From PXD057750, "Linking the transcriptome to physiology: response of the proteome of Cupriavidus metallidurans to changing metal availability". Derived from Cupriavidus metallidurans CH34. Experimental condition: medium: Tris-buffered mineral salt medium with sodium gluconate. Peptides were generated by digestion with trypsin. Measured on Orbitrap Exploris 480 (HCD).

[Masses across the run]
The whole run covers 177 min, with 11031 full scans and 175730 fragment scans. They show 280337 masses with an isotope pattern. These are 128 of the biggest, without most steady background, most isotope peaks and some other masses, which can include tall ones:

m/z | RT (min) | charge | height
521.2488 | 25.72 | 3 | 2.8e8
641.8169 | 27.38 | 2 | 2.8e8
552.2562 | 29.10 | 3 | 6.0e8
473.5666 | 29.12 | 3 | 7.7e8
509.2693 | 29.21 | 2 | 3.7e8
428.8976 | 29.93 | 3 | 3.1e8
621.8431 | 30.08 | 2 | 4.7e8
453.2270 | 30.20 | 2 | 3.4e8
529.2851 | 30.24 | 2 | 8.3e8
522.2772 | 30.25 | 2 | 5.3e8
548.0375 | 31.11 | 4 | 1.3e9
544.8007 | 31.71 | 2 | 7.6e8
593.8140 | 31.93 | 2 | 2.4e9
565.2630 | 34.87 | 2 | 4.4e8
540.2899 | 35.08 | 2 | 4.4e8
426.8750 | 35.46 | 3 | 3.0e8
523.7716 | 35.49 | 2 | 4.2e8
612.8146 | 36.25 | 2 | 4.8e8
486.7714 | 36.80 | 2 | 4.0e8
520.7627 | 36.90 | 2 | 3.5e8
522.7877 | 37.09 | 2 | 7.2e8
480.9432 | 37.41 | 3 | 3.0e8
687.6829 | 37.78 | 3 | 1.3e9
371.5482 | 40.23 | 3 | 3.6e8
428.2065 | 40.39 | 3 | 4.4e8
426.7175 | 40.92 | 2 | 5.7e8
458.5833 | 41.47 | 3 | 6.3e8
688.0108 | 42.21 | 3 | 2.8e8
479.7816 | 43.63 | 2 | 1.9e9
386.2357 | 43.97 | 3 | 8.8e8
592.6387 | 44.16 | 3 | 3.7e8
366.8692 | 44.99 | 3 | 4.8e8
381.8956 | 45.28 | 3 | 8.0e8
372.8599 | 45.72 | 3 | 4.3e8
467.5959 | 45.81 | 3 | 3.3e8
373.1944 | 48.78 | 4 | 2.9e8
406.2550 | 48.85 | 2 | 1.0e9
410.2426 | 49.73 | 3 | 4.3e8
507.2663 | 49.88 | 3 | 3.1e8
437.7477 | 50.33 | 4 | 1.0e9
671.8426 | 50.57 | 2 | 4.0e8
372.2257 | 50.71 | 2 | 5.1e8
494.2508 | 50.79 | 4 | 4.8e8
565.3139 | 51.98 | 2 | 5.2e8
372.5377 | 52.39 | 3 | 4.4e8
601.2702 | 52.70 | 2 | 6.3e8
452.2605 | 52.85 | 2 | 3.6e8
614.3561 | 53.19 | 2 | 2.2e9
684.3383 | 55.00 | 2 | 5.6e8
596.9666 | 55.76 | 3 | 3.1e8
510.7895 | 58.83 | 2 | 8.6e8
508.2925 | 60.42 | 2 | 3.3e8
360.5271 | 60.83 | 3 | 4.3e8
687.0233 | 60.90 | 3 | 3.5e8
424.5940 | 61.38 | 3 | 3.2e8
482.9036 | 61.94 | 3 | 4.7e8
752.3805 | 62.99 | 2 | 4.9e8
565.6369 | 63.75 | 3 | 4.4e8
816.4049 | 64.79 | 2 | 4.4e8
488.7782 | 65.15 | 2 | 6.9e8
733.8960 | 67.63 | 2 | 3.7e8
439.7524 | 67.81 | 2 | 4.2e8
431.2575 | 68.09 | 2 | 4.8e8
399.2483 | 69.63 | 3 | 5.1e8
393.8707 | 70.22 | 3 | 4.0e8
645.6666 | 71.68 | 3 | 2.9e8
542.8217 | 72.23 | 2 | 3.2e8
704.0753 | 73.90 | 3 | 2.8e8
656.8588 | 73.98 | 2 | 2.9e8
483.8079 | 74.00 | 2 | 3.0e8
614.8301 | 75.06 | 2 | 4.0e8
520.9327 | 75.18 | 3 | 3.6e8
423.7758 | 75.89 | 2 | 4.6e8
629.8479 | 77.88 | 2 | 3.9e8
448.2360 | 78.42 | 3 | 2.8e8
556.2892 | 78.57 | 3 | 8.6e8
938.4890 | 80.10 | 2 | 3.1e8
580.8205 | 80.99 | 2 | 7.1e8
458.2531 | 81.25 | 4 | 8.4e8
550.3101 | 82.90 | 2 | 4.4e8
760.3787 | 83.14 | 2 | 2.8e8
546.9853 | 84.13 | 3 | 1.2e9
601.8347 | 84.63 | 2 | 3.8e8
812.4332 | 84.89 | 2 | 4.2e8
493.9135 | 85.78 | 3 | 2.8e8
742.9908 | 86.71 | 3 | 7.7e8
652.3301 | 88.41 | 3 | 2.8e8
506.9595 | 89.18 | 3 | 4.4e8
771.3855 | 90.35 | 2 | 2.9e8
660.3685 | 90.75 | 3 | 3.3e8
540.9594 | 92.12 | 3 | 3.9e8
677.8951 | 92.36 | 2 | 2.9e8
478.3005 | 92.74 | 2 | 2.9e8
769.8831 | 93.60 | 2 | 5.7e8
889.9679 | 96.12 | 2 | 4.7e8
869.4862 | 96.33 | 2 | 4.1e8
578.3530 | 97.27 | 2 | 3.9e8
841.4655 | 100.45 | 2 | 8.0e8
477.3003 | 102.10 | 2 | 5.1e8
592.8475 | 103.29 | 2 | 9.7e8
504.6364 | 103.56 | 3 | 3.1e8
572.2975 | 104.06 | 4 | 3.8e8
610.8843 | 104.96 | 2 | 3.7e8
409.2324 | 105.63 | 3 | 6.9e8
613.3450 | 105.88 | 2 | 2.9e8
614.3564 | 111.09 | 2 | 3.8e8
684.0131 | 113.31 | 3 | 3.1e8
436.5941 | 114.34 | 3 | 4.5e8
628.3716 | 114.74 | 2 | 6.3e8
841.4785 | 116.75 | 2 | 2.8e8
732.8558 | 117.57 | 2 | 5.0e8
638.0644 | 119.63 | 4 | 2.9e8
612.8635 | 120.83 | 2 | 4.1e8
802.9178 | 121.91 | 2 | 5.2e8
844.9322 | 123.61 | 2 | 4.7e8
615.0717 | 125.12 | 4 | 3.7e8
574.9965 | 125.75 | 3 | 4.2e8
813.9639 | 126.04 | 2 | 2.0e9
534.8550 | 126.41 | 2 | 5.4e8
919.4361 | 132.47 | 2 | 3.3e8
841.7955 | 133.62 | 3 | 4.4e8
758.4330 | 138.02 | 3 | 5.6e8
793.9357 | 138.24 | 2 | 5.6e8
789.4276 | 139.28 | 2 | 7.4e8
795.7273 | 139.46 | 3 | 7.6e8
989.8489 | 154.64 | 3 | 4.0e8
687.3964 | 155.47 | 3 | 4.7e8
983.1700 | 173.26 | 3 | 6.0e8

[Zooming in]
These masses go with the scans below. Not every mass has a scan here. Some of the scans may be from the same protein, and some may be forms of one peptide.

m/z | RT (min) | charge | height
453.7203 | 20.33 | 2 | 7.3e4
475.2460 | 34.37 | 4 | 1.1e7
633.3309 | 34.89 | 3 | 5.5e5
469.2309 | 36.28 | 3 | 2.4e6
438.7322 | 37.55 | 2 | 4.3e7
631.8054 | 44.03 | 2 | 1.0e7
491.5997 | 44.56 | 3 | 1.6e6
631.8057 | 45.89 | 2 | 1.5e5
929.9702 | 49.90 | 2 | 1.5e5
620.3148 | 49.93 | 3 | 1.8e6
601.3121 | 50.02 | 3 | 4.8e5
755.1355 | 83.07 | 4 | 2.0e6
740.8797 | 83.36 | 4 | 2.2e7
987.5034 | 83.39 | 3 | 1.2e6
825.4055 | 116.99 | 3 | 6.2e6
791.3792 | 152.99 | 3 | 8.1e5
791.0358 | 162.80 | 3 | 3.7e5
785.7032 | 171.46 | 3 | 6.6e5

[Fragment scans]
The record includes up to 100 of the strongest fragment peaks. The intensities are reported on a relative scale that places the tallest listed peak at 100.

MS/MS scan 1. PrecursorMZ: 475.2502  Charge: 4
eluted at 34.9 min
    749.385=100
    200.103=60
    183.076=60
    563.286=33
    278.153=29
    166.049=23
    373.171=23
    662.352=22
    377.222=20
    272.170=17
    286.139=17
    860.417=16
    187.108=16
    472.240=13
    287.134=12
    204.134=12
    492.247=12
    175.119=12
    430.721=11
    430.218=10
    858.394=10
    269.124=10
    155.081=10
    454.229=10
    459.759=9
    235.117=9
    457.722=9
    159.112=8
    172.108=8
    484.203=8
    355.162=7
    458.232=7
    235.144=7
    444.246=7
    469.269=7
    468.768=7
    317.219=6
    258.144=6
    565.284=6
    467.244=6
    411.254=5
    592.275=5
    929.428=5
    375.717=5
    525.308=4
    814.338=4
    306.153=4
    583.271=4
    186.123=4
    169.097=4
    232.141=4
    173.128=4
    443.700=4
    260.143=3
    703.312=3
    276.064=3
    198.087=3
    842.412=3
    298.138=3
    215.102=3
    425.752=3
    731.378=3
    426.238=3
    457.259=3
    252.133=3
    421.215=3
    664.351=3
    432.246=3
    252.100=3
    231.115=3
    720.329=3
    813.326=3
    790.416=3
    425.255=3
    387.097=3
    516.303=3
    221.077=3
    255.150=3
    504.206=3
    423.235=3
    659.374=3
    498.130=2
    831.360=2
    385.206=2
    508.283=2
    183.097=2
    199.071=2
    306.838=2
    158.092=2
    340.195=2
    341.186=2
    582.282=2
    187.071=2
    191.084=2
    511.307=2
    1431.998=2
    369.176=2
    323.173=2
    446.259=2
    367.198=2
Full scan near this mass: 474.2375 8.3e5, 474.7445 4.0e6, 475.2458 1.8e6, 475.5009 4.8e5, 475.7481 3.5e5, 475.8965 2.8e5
Peptide: K(cam)PAGPKNVSLEQC(cam)DLGK, 0.25 / (cam)-KPAGPKNVSLEQC(cam)DLGK, 0.10
The doubt is over which residue is modified.
Source protein: SoxAX cytochrome complex subunit A (soxA, Q1LHT4), if the peptide is right
Assigned peaks (best match):
y2: 204.134
y3: 317.219
y3^2+: 159.112
y4: 432.246
y5: 592.275
y6: 720.329
b5: 508.283
b7^2+: 375.717
b8^2+: 425.255
b9^2+: 468.768
b10^2+: 525.308
y2-H2O: 186.123
y2-NH3: 187.108
y6-NH3: 703.312
y7-H2O: 831.360
b3-NH3^2+: 169.097
b7-NH3^2+: 367.198
b9-H2O^2+: 459.759
b10-H2O^2+: 516.303
b9^2+ isotope: 469.269

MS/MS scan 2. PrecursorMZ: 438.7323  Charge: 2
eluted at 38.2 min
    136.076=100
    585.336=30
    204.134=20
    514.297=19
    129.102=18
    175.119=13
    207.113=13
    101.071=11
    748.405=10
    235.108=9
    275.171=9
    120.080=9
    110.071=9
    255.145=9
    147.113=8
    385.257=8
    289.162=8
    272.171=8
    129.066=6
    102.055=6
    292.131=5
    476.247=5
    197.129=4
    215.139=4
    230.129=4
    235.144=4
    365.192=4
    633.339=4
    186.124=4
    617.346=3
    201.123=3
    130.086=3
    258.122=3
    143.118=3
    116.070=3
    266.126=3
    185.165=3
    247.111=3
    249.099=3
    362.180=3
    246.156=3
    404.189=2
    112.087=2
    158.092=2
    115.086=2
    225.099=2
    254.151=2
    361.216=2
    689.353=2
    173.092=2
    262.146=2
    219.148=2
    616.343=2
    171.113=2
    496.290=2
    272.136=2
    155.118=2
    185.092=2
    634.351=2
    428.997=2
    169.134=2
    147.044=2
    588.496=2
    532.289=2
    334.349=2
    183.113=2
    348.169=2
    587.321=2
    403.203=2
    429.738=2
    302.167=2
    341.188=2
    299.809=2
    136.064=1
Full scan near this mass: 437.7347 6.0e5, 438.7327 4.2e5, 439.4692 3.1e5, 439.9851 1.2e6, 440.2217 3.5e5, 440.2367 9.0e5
Peptide: GAYAELPR, 0.99
Source protein: SoxAX cytochrome complex subunit A (soxA, Q1LHT4)
Assigned peaks:
y1: 175.119
y2: 272.171
y3: 385.257
y4: 514.297
y5: 585.336
y6: 748.405
b2: 129.066
b3: 292.131
y1-NH3: 158.092
y2-NH3: 255.145
y4-H2O: 496.290
a2: 101.071
int AY-CO: 207.113
int AY: 235.108
immonium E: 102.055
immonium R-NH3: 112.087
immonium Y: 136.076

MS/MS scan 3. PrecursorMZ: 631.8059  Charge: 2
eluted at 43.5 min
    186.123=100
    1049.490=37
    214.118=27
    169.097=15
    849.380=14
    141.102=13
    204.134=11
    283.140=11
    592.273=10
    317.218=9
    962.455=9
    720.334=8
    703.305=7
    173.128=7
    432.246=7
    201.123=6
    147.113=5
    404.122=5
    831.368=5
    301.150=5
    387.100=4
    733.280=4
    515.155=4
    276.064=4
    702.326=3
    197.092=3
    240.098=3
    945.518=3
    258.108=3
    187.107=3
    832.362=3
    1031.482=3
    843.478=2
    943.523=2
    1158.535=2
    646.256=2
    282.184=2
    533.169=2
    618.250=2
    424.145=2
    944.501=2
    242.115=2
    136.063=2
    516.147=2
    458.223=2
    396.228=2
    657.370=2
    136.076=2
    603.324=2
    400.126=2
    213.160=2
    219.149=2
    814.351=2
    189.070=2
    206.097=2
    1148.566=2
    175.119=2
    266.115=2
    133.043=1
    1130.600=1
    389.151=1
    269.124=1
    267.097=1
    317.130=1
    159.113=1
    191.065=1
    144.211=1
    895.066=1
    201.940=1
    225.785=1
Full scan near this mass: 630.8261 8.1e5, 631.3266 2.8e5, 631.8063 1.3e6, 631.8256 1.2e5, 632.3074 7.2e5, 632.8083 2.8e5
Peptide: NVSLEQC(cam)DLGK, 0.99
Source protein: SoxAX cytochrome complex subunit A (soxA, Q1LHT4)
Assigned peaks:
y1: 147.113
y2: 204.134
y3: 317.218
y4: 432.246
y5: 592.273
y6: 720.334
y7: 849.380
y8: 962.455
y9: 1049.490
y10: 1148.566
b2: 214.118
b3: 301.150
b7: 831.368
y2-NH3: 187.107
y6-H2O: 702.326
y6-NH3: 703.305
y7-NH3: 832.362
y9-H2O: 1031.482
b2-NH3: 197.092
b3-H2O: 283.140
b4-H2O: 396.228
b7-NH3: 814.351
a2: 186.123
int SL-CO: 173.128
int SL: 201.123
int EQ-H2O: 240.098
int EQ: 258.108
int C(cam)D: 276.064
int C(cam)DL: 389.151
int QC(cam)D: 404.122
int SLEQ: 458.223
int EQC(cam)D: 533.169
immonium C(cam): 133.043

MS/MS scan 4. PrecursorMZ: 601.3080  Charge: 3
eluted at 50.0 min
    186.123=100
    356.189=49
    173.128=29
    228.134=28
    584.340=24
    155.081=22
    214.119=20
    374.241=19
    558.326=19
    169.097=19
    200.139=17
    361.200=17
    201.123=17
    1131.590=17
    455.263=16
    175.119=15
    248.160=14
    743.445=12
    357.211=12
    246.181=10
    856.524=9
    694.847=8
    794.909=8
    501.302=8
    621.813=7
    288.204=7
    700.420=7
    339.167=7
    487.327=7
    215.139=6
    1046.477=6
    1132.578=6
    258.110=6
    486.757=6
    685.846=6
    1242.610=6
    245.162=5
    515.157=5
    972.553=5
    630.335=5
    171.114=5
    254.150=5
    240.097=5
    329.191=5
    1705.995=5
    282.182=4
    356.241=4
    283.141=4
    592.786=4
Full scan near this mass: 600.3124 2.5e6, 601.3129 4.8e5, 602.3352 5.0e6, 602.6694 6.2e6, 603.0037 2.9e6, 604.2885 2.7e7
Relative to scan 3, the neutral mass is about 539.30 Da heavier. The peaks in common include scan 3's b2. Shifted by that mass: scan 3's y2 to 743.445 (y8 here), y3 to 856.524 (y9 here), y5 to 1131.590 (y11 here).
Peptide: NVSLEQC(cam)DLGKGPGVTK, 0.99
Source protein: SoxAX cytochrome complex subunit A (soxA, Q1LHT4)
Assigned peaks:
y2: 248.160
y5: 501.302
y6: 558.326
y8: 743.445
y9: 856.524
y11: 1131.590
y12^2+: 630.335
y13^2+: 694.847
y15^2+: 794.909
b2: 214.119
y12-NH3: 1242.610
y12-NH3^2+: 621.813
y13-H2O^2+: 685.846
b3-H2O: 283.141
a2: 186.123
int PGV: 254.150

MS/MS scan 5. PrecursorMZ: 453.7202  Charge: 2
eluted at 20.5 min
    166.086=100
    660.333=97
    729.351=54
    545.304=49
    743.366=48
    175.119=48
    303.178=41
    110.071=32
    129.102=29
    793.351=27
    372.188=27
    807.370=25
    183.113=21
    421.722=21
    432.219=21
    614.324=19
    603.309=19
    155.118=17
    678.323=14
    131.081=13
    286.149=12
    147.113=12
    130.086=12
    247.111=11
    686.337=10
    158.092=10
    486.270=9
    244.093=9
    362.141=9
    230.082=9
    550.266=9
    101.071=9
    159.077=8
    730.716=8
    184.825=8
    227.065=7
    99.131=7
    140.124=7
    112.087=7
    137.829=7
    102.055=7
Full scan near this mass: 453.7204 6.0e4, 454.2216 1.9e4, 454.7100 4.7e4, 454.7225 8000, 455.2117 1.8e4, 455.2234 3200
Peptide: VM(ox)DLEQR, 0.99
Source protein: SoxAX cytochrome complex subunit A (soxA, Q1LHT4)
Assigned peaks:
y1: 175.119
y2: 303.178
y3: 432.219
y4: 545.304
y5: 660.333
y6: 807.370
b2: 247.111
b3: 362.141
y1-NH3: 158.092
y2-NH3: 286.149
y6-CH4SO: 743.366
b2-CH4SO: 183.113
parent-CH4SO^2+: 421.722
immonium Q: 101.071
immonium E: 102.055
immonium R-NH3: 112.087

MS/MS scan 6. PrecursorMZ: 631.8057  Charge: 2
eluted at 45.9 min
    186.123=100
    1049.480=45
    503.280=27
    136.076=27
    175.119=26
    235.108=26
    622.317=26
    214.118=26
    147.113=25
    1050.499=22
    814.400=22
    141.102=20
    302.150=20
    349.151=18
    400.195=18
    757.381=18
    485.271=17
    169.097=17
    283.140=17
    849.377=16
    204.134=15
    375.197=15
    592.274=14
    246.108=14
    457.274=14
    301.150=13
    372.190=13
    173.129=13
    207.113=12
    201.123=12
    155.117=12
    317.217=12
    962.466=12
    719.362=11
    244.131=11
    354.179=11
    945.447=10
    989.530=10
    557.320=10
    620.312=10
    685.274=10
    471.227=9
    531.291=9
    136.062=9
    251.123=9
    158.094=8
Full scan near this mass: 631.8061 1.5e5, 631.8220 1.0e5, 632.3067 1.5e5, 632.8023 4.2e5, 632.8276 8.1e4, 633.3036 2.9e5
Same precursor as scan 3, but 2 min later. Shared peaks include scan 3's b3, y1, y2, y3, y5, y7, y8 and y9.
Peptide: NVSLEQC(cam)DLGK, 0.99
Source protein: SoxAX cytochrome complex subunit A (soxA, Q1LHT4)
Assigned peaks:
y1: 147.113
y2: 204.134
y3: 317.217
y5: 592.274
y7: 849.377
y8: 962.466
y9: 1049.480
b2: 214.118
b3: 301.150
b3-H2O: 283.140
a2: 186.123

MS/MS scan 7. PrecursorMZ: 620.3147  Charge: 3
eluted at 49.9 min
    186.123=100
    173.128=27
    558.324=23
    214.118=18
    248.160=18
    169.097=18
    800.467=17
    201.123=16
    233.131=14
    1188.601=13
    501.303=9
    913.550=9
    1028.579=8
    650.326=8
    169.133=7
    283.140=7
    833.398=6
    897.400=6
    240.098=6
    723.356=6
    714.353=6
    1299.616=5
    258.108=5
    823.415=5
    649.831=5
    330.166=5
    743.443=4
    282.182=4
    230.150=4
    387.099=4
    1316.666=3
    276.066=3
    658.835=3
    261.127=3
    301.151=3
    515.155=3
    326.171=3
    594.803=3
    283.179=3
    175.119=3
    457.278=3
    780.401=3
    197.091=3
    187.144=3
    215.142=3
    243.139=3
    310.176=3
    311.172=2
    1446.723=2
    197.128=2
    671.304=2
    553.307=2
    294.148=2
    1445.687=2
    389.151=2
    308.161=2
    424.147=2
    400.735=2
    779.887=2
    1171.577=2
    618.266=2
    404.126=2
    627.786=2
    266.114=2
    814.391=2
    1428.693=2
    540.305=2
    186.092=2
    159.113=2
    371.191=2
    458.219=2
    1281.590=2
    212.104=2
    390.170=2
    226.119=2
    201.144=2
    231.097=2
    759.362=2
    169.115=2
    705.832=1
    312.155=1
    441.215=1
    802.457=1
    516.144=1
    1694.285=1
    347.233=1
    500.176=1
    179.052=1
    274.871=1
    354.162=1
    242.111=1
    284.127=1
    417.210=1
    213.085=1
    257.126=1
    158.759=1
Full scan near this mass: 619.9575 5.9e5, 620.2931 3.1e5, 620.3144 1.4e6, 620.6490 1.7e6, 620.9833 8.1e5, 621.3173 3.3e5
Compared with scan 4, this peptide measures about 57.02 Da heavier. Recurring here: scan 4's b2, y2, y5 and y6. Moved by the same mass, divided by the ion's charge: scan 4's y8 to 800.467, y9 to 913.550, y11 to 1188.601, y12^2+ to 658.835, y13^2+ to 723.356.
Peptide: NVSLEQC(cam)DLGK(cam)GPGVTK, 0.90
Source protein: SoxAX cytochrome complex subunit A (soxA, Q1LHT4)
Assigned peaks:
y2: 248.160
y3: 347.233
y5: 501.303
y6: 558.324
y7: 743.443
y8: 800.467
y8^2+: 400.735
y9: 913.550
y9^2+: 457.278
y10: 1028.579
y11: 1188.601
y11^2+: 594.803
y12: 1316.666
y12^2+: 658.835
y13: 1445.687
y13^2+: 723.356
y14^2+: 779.887
y15^2+: 823.415
b2: 214.118
b3: 301.151
y2-H2O: 230.150
y6-H2O: 540.305
y11-NH3: 1171.577
y12-NH3: 1299.616
y12-H2O^2+: 649.831
y12-NH3^2+: 650.326
y13-NH3: 1428.693
y13-H2O^2+: 714.353
b2-NH3: 197.091
b3-H2O: 283.140
b3-NH3: 284.127
b12-NH3^2+: 671.304
a2: 186.123
int SL-CO: 173.128
int SL: 201.123
int GPG: 212.104
int EQ-H2O: 240.098
int EQ: 258.108
int C(cam)D: 276.066
int GPGV: 311.172
int SLE-H2O: 312.155
int SLE: 330.166
int LEQ: 371.191
int C(cam)DL: 389.151
int QC(cam)D: 404.126

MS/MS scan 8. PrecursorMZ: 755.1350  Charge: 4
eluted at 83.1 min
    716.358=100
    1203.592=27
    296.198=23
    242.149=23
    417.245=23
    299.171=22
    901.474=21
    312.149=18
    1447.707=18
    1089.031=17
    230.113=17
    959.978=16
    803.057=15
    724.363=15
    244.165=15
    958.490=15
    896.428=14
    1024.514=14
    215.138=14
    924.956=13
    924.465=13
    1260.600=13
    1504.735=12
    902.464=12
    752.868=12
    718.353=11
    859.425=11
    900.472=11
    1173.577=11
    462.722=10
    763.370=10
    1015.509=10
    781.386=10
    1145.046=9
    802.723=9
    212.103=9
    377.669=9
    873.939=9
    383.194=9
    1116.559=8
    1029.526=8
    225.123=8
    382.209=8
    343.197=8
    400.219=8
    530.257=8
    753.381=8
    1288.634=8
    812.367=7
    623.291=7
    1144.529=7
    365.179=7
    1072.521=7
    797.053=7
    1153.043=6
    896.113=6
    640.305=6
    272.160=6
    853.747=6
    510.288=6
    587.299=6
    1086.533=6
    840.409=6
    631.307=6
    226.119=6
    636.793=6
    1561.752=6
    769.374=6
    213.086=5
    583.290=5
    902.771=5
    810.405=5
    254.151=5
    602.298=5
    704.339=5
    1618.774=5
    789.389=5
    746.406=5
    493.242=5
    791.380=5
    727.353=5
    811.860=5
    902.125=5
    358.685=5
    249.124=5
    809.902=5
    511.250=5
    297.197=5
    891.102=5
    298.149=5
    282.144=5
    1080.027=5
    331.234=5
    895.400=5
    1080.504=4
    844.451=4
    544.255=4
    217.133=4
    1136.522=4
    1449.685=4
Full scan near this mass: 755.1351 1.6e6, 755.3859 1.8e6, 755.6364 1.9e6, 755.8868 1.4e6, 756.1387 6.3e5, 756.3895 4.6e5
Peptide: VTLQGLTQEEATK(cam)NPFSSQGKPSDIER, 0.65
Source protein: SoxAX cytochrome complex subunit A (soxA, Q1LHT4), if the peptide is right
Assigned peaks:
y3: 417.245
y6: 716.358
y6^2+: 358.685
y7: 844.451
y8: 901.474
y9: 1029.526
y10: 1116.559
y11: 1203.592
y11^2+: 602.298
y13: 1447.707
y13^2+: 724.363
y14: 1561.752
y14^2+: 781.386
y15^2+: 873.939
y16^2+: 924.465
y17^2+: 959.978
y18^2+: 1024.514
y19^2+: 1089.031
y20^2+: 1153.043
y21^3+: 802.723
y22^3+: 840.409
y23^2+: 1288.634
y23^3+: 859.425
y24^3+: 902.125
y3-NH3: 400.219
y18-H2O^2+: 1015.509
y19-H2O^2+: 1080.027
y19-NH3^2+: 1080.504
y20-NH3^2+: 1144.529
b3-H2O: 296.198
int NP: 212.103
int TL: 215.138
int TQ: 230.113
int LQ: 242.149
int GLT-H2O: 254.151
int GLT: 272.160
int LQG: 299.171
int TLQ: 343.197
y21^3+ isotope: 803.057
y24^3+ isotope: 902.464

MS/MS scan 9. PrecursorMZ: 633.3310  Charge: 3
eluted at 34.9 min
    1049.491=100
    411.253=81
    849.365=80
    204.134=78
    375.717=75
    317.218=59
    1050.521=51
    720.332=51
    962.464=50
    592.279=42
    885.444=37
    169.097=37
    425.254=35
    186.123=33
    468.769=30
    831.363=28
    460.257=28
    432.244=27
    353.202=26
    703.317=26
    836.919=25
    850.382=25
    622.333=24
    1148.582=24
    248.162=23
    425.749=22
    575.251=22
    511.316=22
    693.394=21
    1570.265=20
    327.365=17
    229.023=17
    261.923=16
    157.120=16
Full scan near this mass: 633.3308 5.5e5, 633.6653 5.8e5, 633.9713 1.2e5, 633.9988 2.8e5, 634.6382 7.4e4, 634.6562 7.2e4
Relative to scan 3, the neutral mass is about 635.37 Da heavier. Shared peaks include that scan's y2, y3, y4, y5, y6, y8 and y9.
Peptide: KPAGPK(cam)NVSLEQC(cam)DLGK, 0.65
Source protein: SoxAX cytochrome complex subunit A (soxA, Q1LHT4), if the peptide is right
Assigned peaks:
y2: 204.134
y3: 317.218
y4: 432.244
y5: 592.279
y6: 720.332
y8: 962.464
y9: 1049.491
y15^2+: 836.919
y16^2+: 885.444
b7^2+: 375.717
b8^2+: 425.254
b9^2+: 468.769
y2-H2O: 186.123
y5-NH3: 575.251
y6-NH3: 703.317
y7-H2O: 831.363
b4-NH3^2+: 169.097
b9-NH3^2+: 460.257
int PAGPK(cam)N: 622.333

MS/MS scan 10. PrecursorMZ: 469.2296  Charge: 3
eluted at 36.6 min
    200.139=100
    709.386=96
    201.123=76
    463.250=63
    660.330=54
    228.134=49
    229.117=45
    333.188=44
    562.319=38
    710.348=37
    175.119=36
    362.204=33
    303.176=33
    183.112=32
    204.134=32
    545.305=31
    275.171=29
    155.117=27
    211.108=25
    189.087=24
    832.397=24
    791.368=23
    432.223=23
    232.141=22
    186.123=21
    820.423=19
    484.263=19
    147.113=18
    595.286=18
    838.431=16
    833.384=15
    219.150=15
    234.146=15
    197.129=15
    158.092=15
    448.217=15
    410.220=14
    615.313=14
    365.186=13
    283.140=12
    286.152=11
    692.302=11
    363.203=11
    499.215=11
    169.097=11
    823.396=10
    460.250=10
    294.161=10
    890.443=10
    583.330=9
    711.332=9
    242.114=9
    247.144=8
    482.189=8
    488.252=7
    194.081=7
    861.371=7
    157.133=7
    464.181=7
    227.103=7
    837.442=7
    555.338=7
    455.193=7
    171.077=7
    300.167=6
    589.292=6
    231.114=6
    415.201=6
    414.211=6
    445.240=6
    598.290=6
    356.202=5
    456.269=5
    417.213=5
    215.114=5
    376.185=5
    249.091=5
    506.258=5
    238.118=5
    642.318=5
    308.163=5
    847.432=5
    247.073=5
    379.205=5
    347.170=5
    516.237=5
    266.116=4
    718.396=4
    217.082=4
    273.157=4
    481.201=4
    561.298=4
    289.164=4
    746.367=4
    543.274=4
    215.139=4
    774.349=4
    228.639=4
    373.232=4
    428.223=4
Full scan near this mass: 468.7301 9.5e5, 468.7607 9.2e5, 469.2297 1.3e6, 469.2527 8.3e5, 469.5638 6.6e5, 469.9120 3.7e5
Relative to scan 5, this peptide measures about 499.24 Da heavier. Recurring here: scan 5's y1, y2, y3, y4 and y5. Shifted by that mass: that scan's b3 to 861.371 (b7 here).
Peptide: DTNK(cam)VMDLEQR, 0.70
Source protein: SoxAX cytochrome complex subunit A (soxA, Q1LHT4), if the peptide is right
Assigned peaks:
y1: 175.119
y2: 303.176
y3: 432.223
y4: 545.305
y4^2+: 273.157
y5: 660.330
y6: 791.368
y7: 890.443
b2: 217.082
b4: 516.237
b5: 615.313
b5^2+: 308.163
b7: 861.371
y1-NH3: 158.092
y2-NH3: 286.152
y3-H2O: 414.211
y3-NH3: 415.201
y5-H2O: 642.318
y6-NH3: 774.349
b4-NH3: 499.215
b5-NH3: 598.290
a2: 189.087
a7: 833.384

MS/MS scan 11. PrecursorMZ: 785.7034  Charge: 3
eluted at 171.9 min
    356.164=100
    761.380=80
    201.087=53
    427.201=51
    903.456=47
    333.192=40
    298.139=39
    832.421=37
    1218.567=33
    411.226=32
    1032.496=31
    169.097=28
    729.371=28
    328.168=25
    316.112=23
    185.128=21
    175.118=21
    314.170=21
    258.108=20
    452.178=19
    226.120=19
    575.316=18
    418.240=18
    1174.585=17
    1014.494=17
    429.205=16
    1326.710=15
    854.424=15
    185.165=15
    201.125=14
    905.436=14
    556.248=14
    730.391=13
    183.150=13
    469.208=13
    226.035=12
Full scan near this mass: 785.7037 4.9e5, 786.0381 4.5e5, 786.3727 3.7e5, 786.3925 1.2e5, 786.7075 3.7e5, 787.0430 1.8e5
Peptide: (pyro)-QMLAEGNPAELWEAAGEELWK, 0.99
Source protein: SoxAX cytochrome complex subunit A (soxA, Q1LHT4)
Assigned peaks:
y2: 333.192
y4: 575.316
y6: 761.380
y7: 832.421
y8: 903.456
y9: 1032.496
y10: 1218.567
b3: 356.164
b4: 427.201
b5: 556.248
y9-H2O: 1014.494
a3: 328.168
int PA: 169.097
int LA: 185.128
int AE: 201.087
int AEG: 258.108
int PAE: 298.139
int LAE: 314.170
int GEE: 316.112
int PAEL: 411.226

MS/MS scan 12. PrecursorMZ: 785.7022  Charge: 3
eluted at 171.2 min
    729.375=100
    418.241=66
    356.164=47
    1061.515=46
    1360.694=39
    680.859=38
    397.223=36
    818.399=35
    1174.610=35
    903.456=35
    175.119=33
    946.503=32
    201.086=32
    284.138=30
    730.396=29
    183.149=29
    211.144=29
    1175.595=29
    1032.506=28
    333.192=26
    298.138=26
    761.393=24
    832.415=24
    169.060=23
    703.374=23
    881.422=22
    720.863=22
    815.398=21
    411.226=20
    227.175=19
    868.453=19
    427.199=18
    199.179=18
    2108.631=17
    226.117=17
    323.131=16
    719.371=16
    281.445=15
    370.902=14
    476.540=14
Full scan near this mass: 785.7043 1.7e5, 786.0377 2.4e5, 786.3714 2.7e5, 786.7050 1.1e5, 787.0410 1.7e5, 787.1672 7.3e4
The same precursor as scan 11. The peaks in common include scan 11's b3, b4, y2, y6, y7, y8 and y9.
Peptide: (pyro)-QMLAEGNPAELWEAAGEELWK, 0.90
Source protein: SoxAX cytochrome complex subunit A (soxA, Q1LHT4)
Assigned peaks:
y2: 333.192
y6: 761.393
y7: 832.415
y8: 903.456
y9: 1032.506
b3: 356.164
b4: 427.199
y7-NH3: 815.398

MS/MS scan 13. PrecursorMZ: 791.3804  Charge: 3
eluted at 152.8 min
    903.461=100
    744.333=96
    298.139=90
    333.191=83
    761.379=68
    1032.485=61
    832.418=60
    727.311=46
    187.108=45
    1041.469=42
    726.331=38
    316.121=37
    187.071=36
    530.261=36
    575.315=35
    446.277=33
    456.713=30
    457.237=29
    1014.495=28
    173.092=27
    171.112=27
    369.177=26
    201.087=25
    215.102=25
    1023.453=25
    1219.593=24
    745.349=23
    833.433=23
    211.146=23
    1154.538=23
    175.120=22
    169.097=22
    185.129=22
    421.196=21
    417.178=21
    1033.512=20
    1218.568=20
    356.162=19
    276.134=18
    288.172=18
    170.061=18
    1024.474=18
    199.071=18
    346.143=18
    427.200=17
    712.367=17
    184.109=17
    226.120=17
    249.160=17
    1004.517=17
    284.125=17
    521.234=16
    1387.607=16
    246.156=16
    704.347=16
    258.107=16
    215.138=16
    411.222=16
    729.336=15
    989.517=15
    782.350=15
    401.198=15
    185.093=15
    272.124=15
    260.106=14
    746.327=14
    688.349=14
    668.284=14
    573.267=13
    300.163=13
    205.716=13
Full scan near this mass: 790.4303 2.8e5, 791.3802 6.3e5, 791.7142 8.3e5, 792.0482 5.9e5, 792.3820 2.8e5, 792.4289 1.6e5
Relative to scan 11, this peptide measures about 17.03 Da heavier. Recurring here: scan 11's y2, y4, y6, y7, y8, y9 and y10. Moved by the same mass: scan 11's b5 to 573.267.
Peptide: QMLAEGNPAELWEAAGEELWK, 0.99
Source protein: SoxAX cytochrome complex subunit A (soxA, Q1LHT4)
Assigned peaks:
y2: 333.191
y3: 446.277
y4: 575.315
y6: 761.379
y7: 832.418
y8: 903.461
y9: 1032.485
y10: 1218.568
b2: 260.106
b5: 573.267
b7: 744.333
b10: 1041.469
b11: 1154.538
y9-H2O: 1014.495
b3-NH3: 356.162
b4-NH3: 427.200
b7-H2O: 726.331
b7-NH3: 727.311
b10-H2O: 1023.453
int PA: 169.097
int AE-CO: 173.092
int LA: 185.129
int EG: 187.071
int AE: 201.087
int AEG: 258.107
int EAA: 272.124
int PAE: 298.139
int PAEL: 411.222

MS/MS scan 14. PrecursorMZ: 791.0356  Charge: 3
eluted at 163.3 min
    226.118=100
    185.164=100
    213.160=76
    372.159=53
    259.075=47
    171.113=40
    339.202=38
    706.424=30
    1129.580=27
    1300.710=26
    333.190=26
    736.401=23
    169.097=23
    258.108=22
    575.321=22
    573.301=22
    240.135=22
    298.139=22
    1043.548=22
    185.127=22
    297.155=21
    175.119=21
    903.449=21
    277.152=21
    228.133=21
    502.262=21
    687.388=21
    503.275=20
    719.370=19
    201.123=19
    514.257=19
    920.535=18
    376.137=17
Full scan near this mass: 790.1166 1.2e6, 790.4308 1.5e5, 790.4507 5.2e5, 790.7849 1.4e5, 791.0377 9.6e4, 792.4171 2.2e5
Against scan 11, this peptide measures about 16.00 Da heavier. Recurring here: that scan's y2, y4 and y8. Shifted by that mass: scan 11's b3 to 372.159.
Peptide: (pyro)-QM(ox)LAEGNPAELWEAAGEELWK, 0.90
Source protein: SoxAX cytochrome complex subunit A (soxA, Q1LHT4)
Assigned peaks:
y2: 333.190
y4: 575.321
y8: 903.449
b2: 259.075
b3: 372.159

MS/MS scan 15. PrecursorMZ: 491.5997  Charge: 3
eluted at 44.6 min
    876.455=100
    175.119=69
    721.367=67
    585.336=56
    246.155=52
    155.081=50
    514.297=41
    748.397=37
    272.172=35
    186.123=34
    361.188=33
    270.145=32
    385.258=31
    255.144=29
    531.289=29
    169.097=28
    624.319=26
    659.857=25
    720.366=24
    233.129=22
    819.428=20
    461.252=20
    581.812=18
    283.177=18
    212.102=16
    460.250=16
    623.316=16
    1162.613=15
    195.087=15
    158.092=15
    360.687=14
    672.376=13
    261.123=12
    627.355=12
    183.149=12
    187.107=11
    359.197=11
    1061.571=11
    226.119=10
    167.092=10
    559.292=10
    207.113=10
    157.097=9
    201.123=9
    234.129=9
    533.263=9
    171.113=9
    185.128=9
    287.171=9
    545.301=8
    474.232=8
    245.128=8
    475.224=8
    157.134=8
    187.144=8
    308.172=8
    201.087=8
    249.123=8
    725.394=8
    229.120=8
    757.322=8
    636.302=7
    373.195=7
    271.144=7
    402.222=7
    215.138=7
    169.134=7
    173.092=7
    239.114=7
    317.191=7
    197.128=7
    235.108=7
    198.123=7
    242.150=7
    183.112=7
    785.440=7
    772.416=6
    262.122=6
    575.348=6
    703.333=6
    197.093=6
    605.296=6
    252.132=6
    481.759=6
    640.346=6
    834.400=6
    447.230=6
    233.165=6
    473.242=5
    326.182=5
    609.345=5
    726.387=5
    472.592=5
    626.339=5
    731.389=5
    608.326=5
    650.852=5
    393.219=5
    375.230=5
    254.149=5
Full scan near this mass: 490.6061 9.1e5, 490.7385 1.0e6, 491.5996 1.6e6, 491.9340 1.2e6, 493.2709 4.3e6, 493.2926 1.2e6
Relative to scan 2, this peptide measures about 596.33 Da heavier. Recurring here: scan 2's y1, y2, y3, y4, y5 and y6. Moved by the same mass: that scan's b2 to 725.394 (b8 here).
Peptide: GPGVTK(cam)GAYAELPR, 0.90
Source protein: SoxAX cytochrome complex subunit A (soxA, Q1LHT4)
Assigned peaks:
y1: 175.119
y2: 272.172
y3: 385.258
y4: 514.297
y5: 585.336
y6: 748.397
y7: 819.428
y8: 876.455
y9: 1061.571
y9^2+: 531.289
y10: 1162.613
y10^2+: 581.812
y12^2+: 659.857
y13^3+: 472.592
b2: 155.081
b3: 212.102
b8: 725.394
y1-NH3: 158.092
y2-NH3: 255.144
y12-H2O^2+: 650.852
int PGV: 254.149

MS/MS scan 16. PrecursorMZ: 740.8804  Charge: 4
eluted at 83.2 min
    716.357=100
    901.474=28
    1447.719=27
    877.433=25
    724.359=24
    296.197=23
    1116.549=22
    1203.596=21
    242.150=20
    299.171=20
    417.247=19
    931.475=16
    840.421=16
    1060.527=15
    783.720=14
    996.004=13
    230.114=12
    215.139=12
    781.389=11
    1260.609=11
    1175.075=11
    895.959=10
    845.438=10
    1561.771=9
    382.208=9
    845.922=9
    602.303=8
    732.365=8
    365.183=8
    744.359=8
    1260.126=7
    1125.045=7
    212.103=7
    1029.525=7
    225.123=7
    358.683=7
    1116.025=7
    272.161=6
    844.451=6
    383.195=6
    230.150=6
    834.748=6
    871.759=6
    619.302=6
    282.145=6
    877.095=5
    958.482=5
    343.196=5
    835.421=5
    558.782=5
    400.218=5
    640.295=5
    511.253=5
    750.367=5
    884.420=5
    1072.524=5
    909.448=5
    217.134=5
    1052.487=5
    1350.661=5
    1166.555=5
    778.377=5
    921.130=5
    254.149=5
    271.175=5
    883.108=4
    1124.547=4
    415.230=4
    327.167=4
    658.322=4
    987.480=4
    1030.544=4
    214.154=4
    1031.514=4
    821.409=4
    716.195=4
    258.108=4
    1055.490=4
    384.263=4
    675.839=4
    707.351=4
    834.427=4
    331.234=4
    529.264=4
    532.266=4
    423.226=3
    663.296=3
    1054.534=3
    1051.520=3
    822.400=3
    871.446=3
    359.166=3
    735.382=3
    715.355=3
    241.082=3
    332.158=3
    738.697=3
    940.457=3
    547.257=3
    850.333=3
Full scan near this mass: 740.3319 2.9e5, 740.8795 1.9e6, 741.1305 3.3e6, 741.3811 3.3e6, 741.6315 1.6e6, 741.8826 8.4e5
Peptide: VTLQGLTQEEATKNPFSSQGKPSDIER, 0.99
Source protein: SoxAX cytochrome complex subunit A (soxA, Q1LHT4)
Assigned peaks:
y3: 417.247
y4: 532.266
y5: 619.302
y6: 716.357
y6^2+: 358.683
y7: 844.451
y8: 901.474
y9: 1029.525
y10: 1116.549
y10^2+: 558.782
y11: 1203.596
y11^2+: 602.303
y12: 1350.661
y12^2+: 675.839
y13: 1447.719
y13^2+: 724.359
y14: 1561.771
y14^2+: 781.389
y15^2+: 845.438
y16^2+: 895.959
y17^2+: 931.475
y18^2+: 996.004
y19^2+: 1060.527
y19^3+: 707.351
y20^2+: 1124.547
y21^2+: 1175.075
y21^3+: 783.720
y22^3+: 821.409
y23^2+: 1260.126
y23^3+: 840.421
y24^3+: 883.108
y3-NH3: 400.218
y13-H2O^2+: 715.355
y18-NH3^2+: 987.480
y19-H2O^2+: 1051.520
y20-NH3^2+: 1116.025
y21-NH3^2+: 1166.555
b3-H2O: 296.197
int NP: 212.103
int LQ-CO: 214.154
int TL: 215.139
int TQ: 230.114
int TK: 230.150
int LQ: 242.150
int GLT-H2O: 254.149
int QE: 258.108
int GLT: 272.161
int LQG: 299.171
int PFS: 332.158
int TLQ: 343.196
int ATKN: 415.230
y20^2+ isotope: 1125.045

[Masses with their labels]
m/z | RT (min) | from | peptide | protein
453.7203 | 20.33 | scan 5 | VM(ox)DLEQR | soxA
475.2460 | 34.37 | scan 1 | K(cam)PAGPKNVSLEQC(cam)DLGK (only a guess) | soxA, if the peptide is right
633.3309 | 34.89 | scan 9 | KPAGPK(cam)NVSLEQC(cam)DLGK (uncertain) | soxA, if the peptide is right
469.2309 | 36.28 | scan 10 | DTNK(cam)VMDLEQR (uncertain) | soxA, if the peptide is right
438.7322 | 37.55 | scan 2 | GAYAELPR | soxA
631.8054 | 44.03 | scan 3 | NVSLEQC(cam)DLGK | soxA
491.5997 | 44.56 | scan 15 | GPGVTK(cam)GAYAELPR | soxA
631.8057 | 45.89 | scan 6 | NVSLEQC(cam)DLGK | soxA
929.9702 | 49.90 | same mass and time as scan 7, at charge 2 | NVSLEQC(cam)DLGK(cam)GPGVTK | soxA
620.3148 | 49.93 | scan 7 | NVSLEQC(cam)DLGK(cam)GPGVTK | soxA
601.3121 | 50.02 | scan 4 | NVSLEQC(cam)DLGKGPGVTK | soxA
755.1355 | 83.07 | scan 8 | VTLQGLTQEEATK(cam)NPFSSQGKPSDIER (uncertain) | soxA, if the peptide is right
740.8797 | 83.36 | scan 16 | VTLQGLTQEEATKNPFSSQGKPSDIER | soxA
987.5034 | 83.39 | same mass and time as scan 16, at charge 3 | VTLQGLTQEEATKNPFSSQGKPSDIER | soxA
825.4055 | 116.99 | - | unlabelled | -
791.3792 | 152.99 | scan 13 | QMLAEGNPAELWEAAGEELWK | soxA
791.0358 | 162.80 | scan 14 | (pyro)-QM(ox)LAEGNPAELWEAAGEELWK | soxA
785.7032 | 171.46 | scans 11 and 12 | (pyro)-QMLAEGNPAELWEAAGEELWK | soxA

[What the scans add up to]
- Scans 2, 3, 4, 5, 6, 7, 11, 12, 13, 14, 15 and 16: 7 peptides of SoxAX cytochrome complex subunit A (soxA, Q1LHT4). These scans cover residues 58-78, 85-109, 117-123 and 129-155 of its 291 residues. Scans 1, 8, 9 and 10 may belong here too.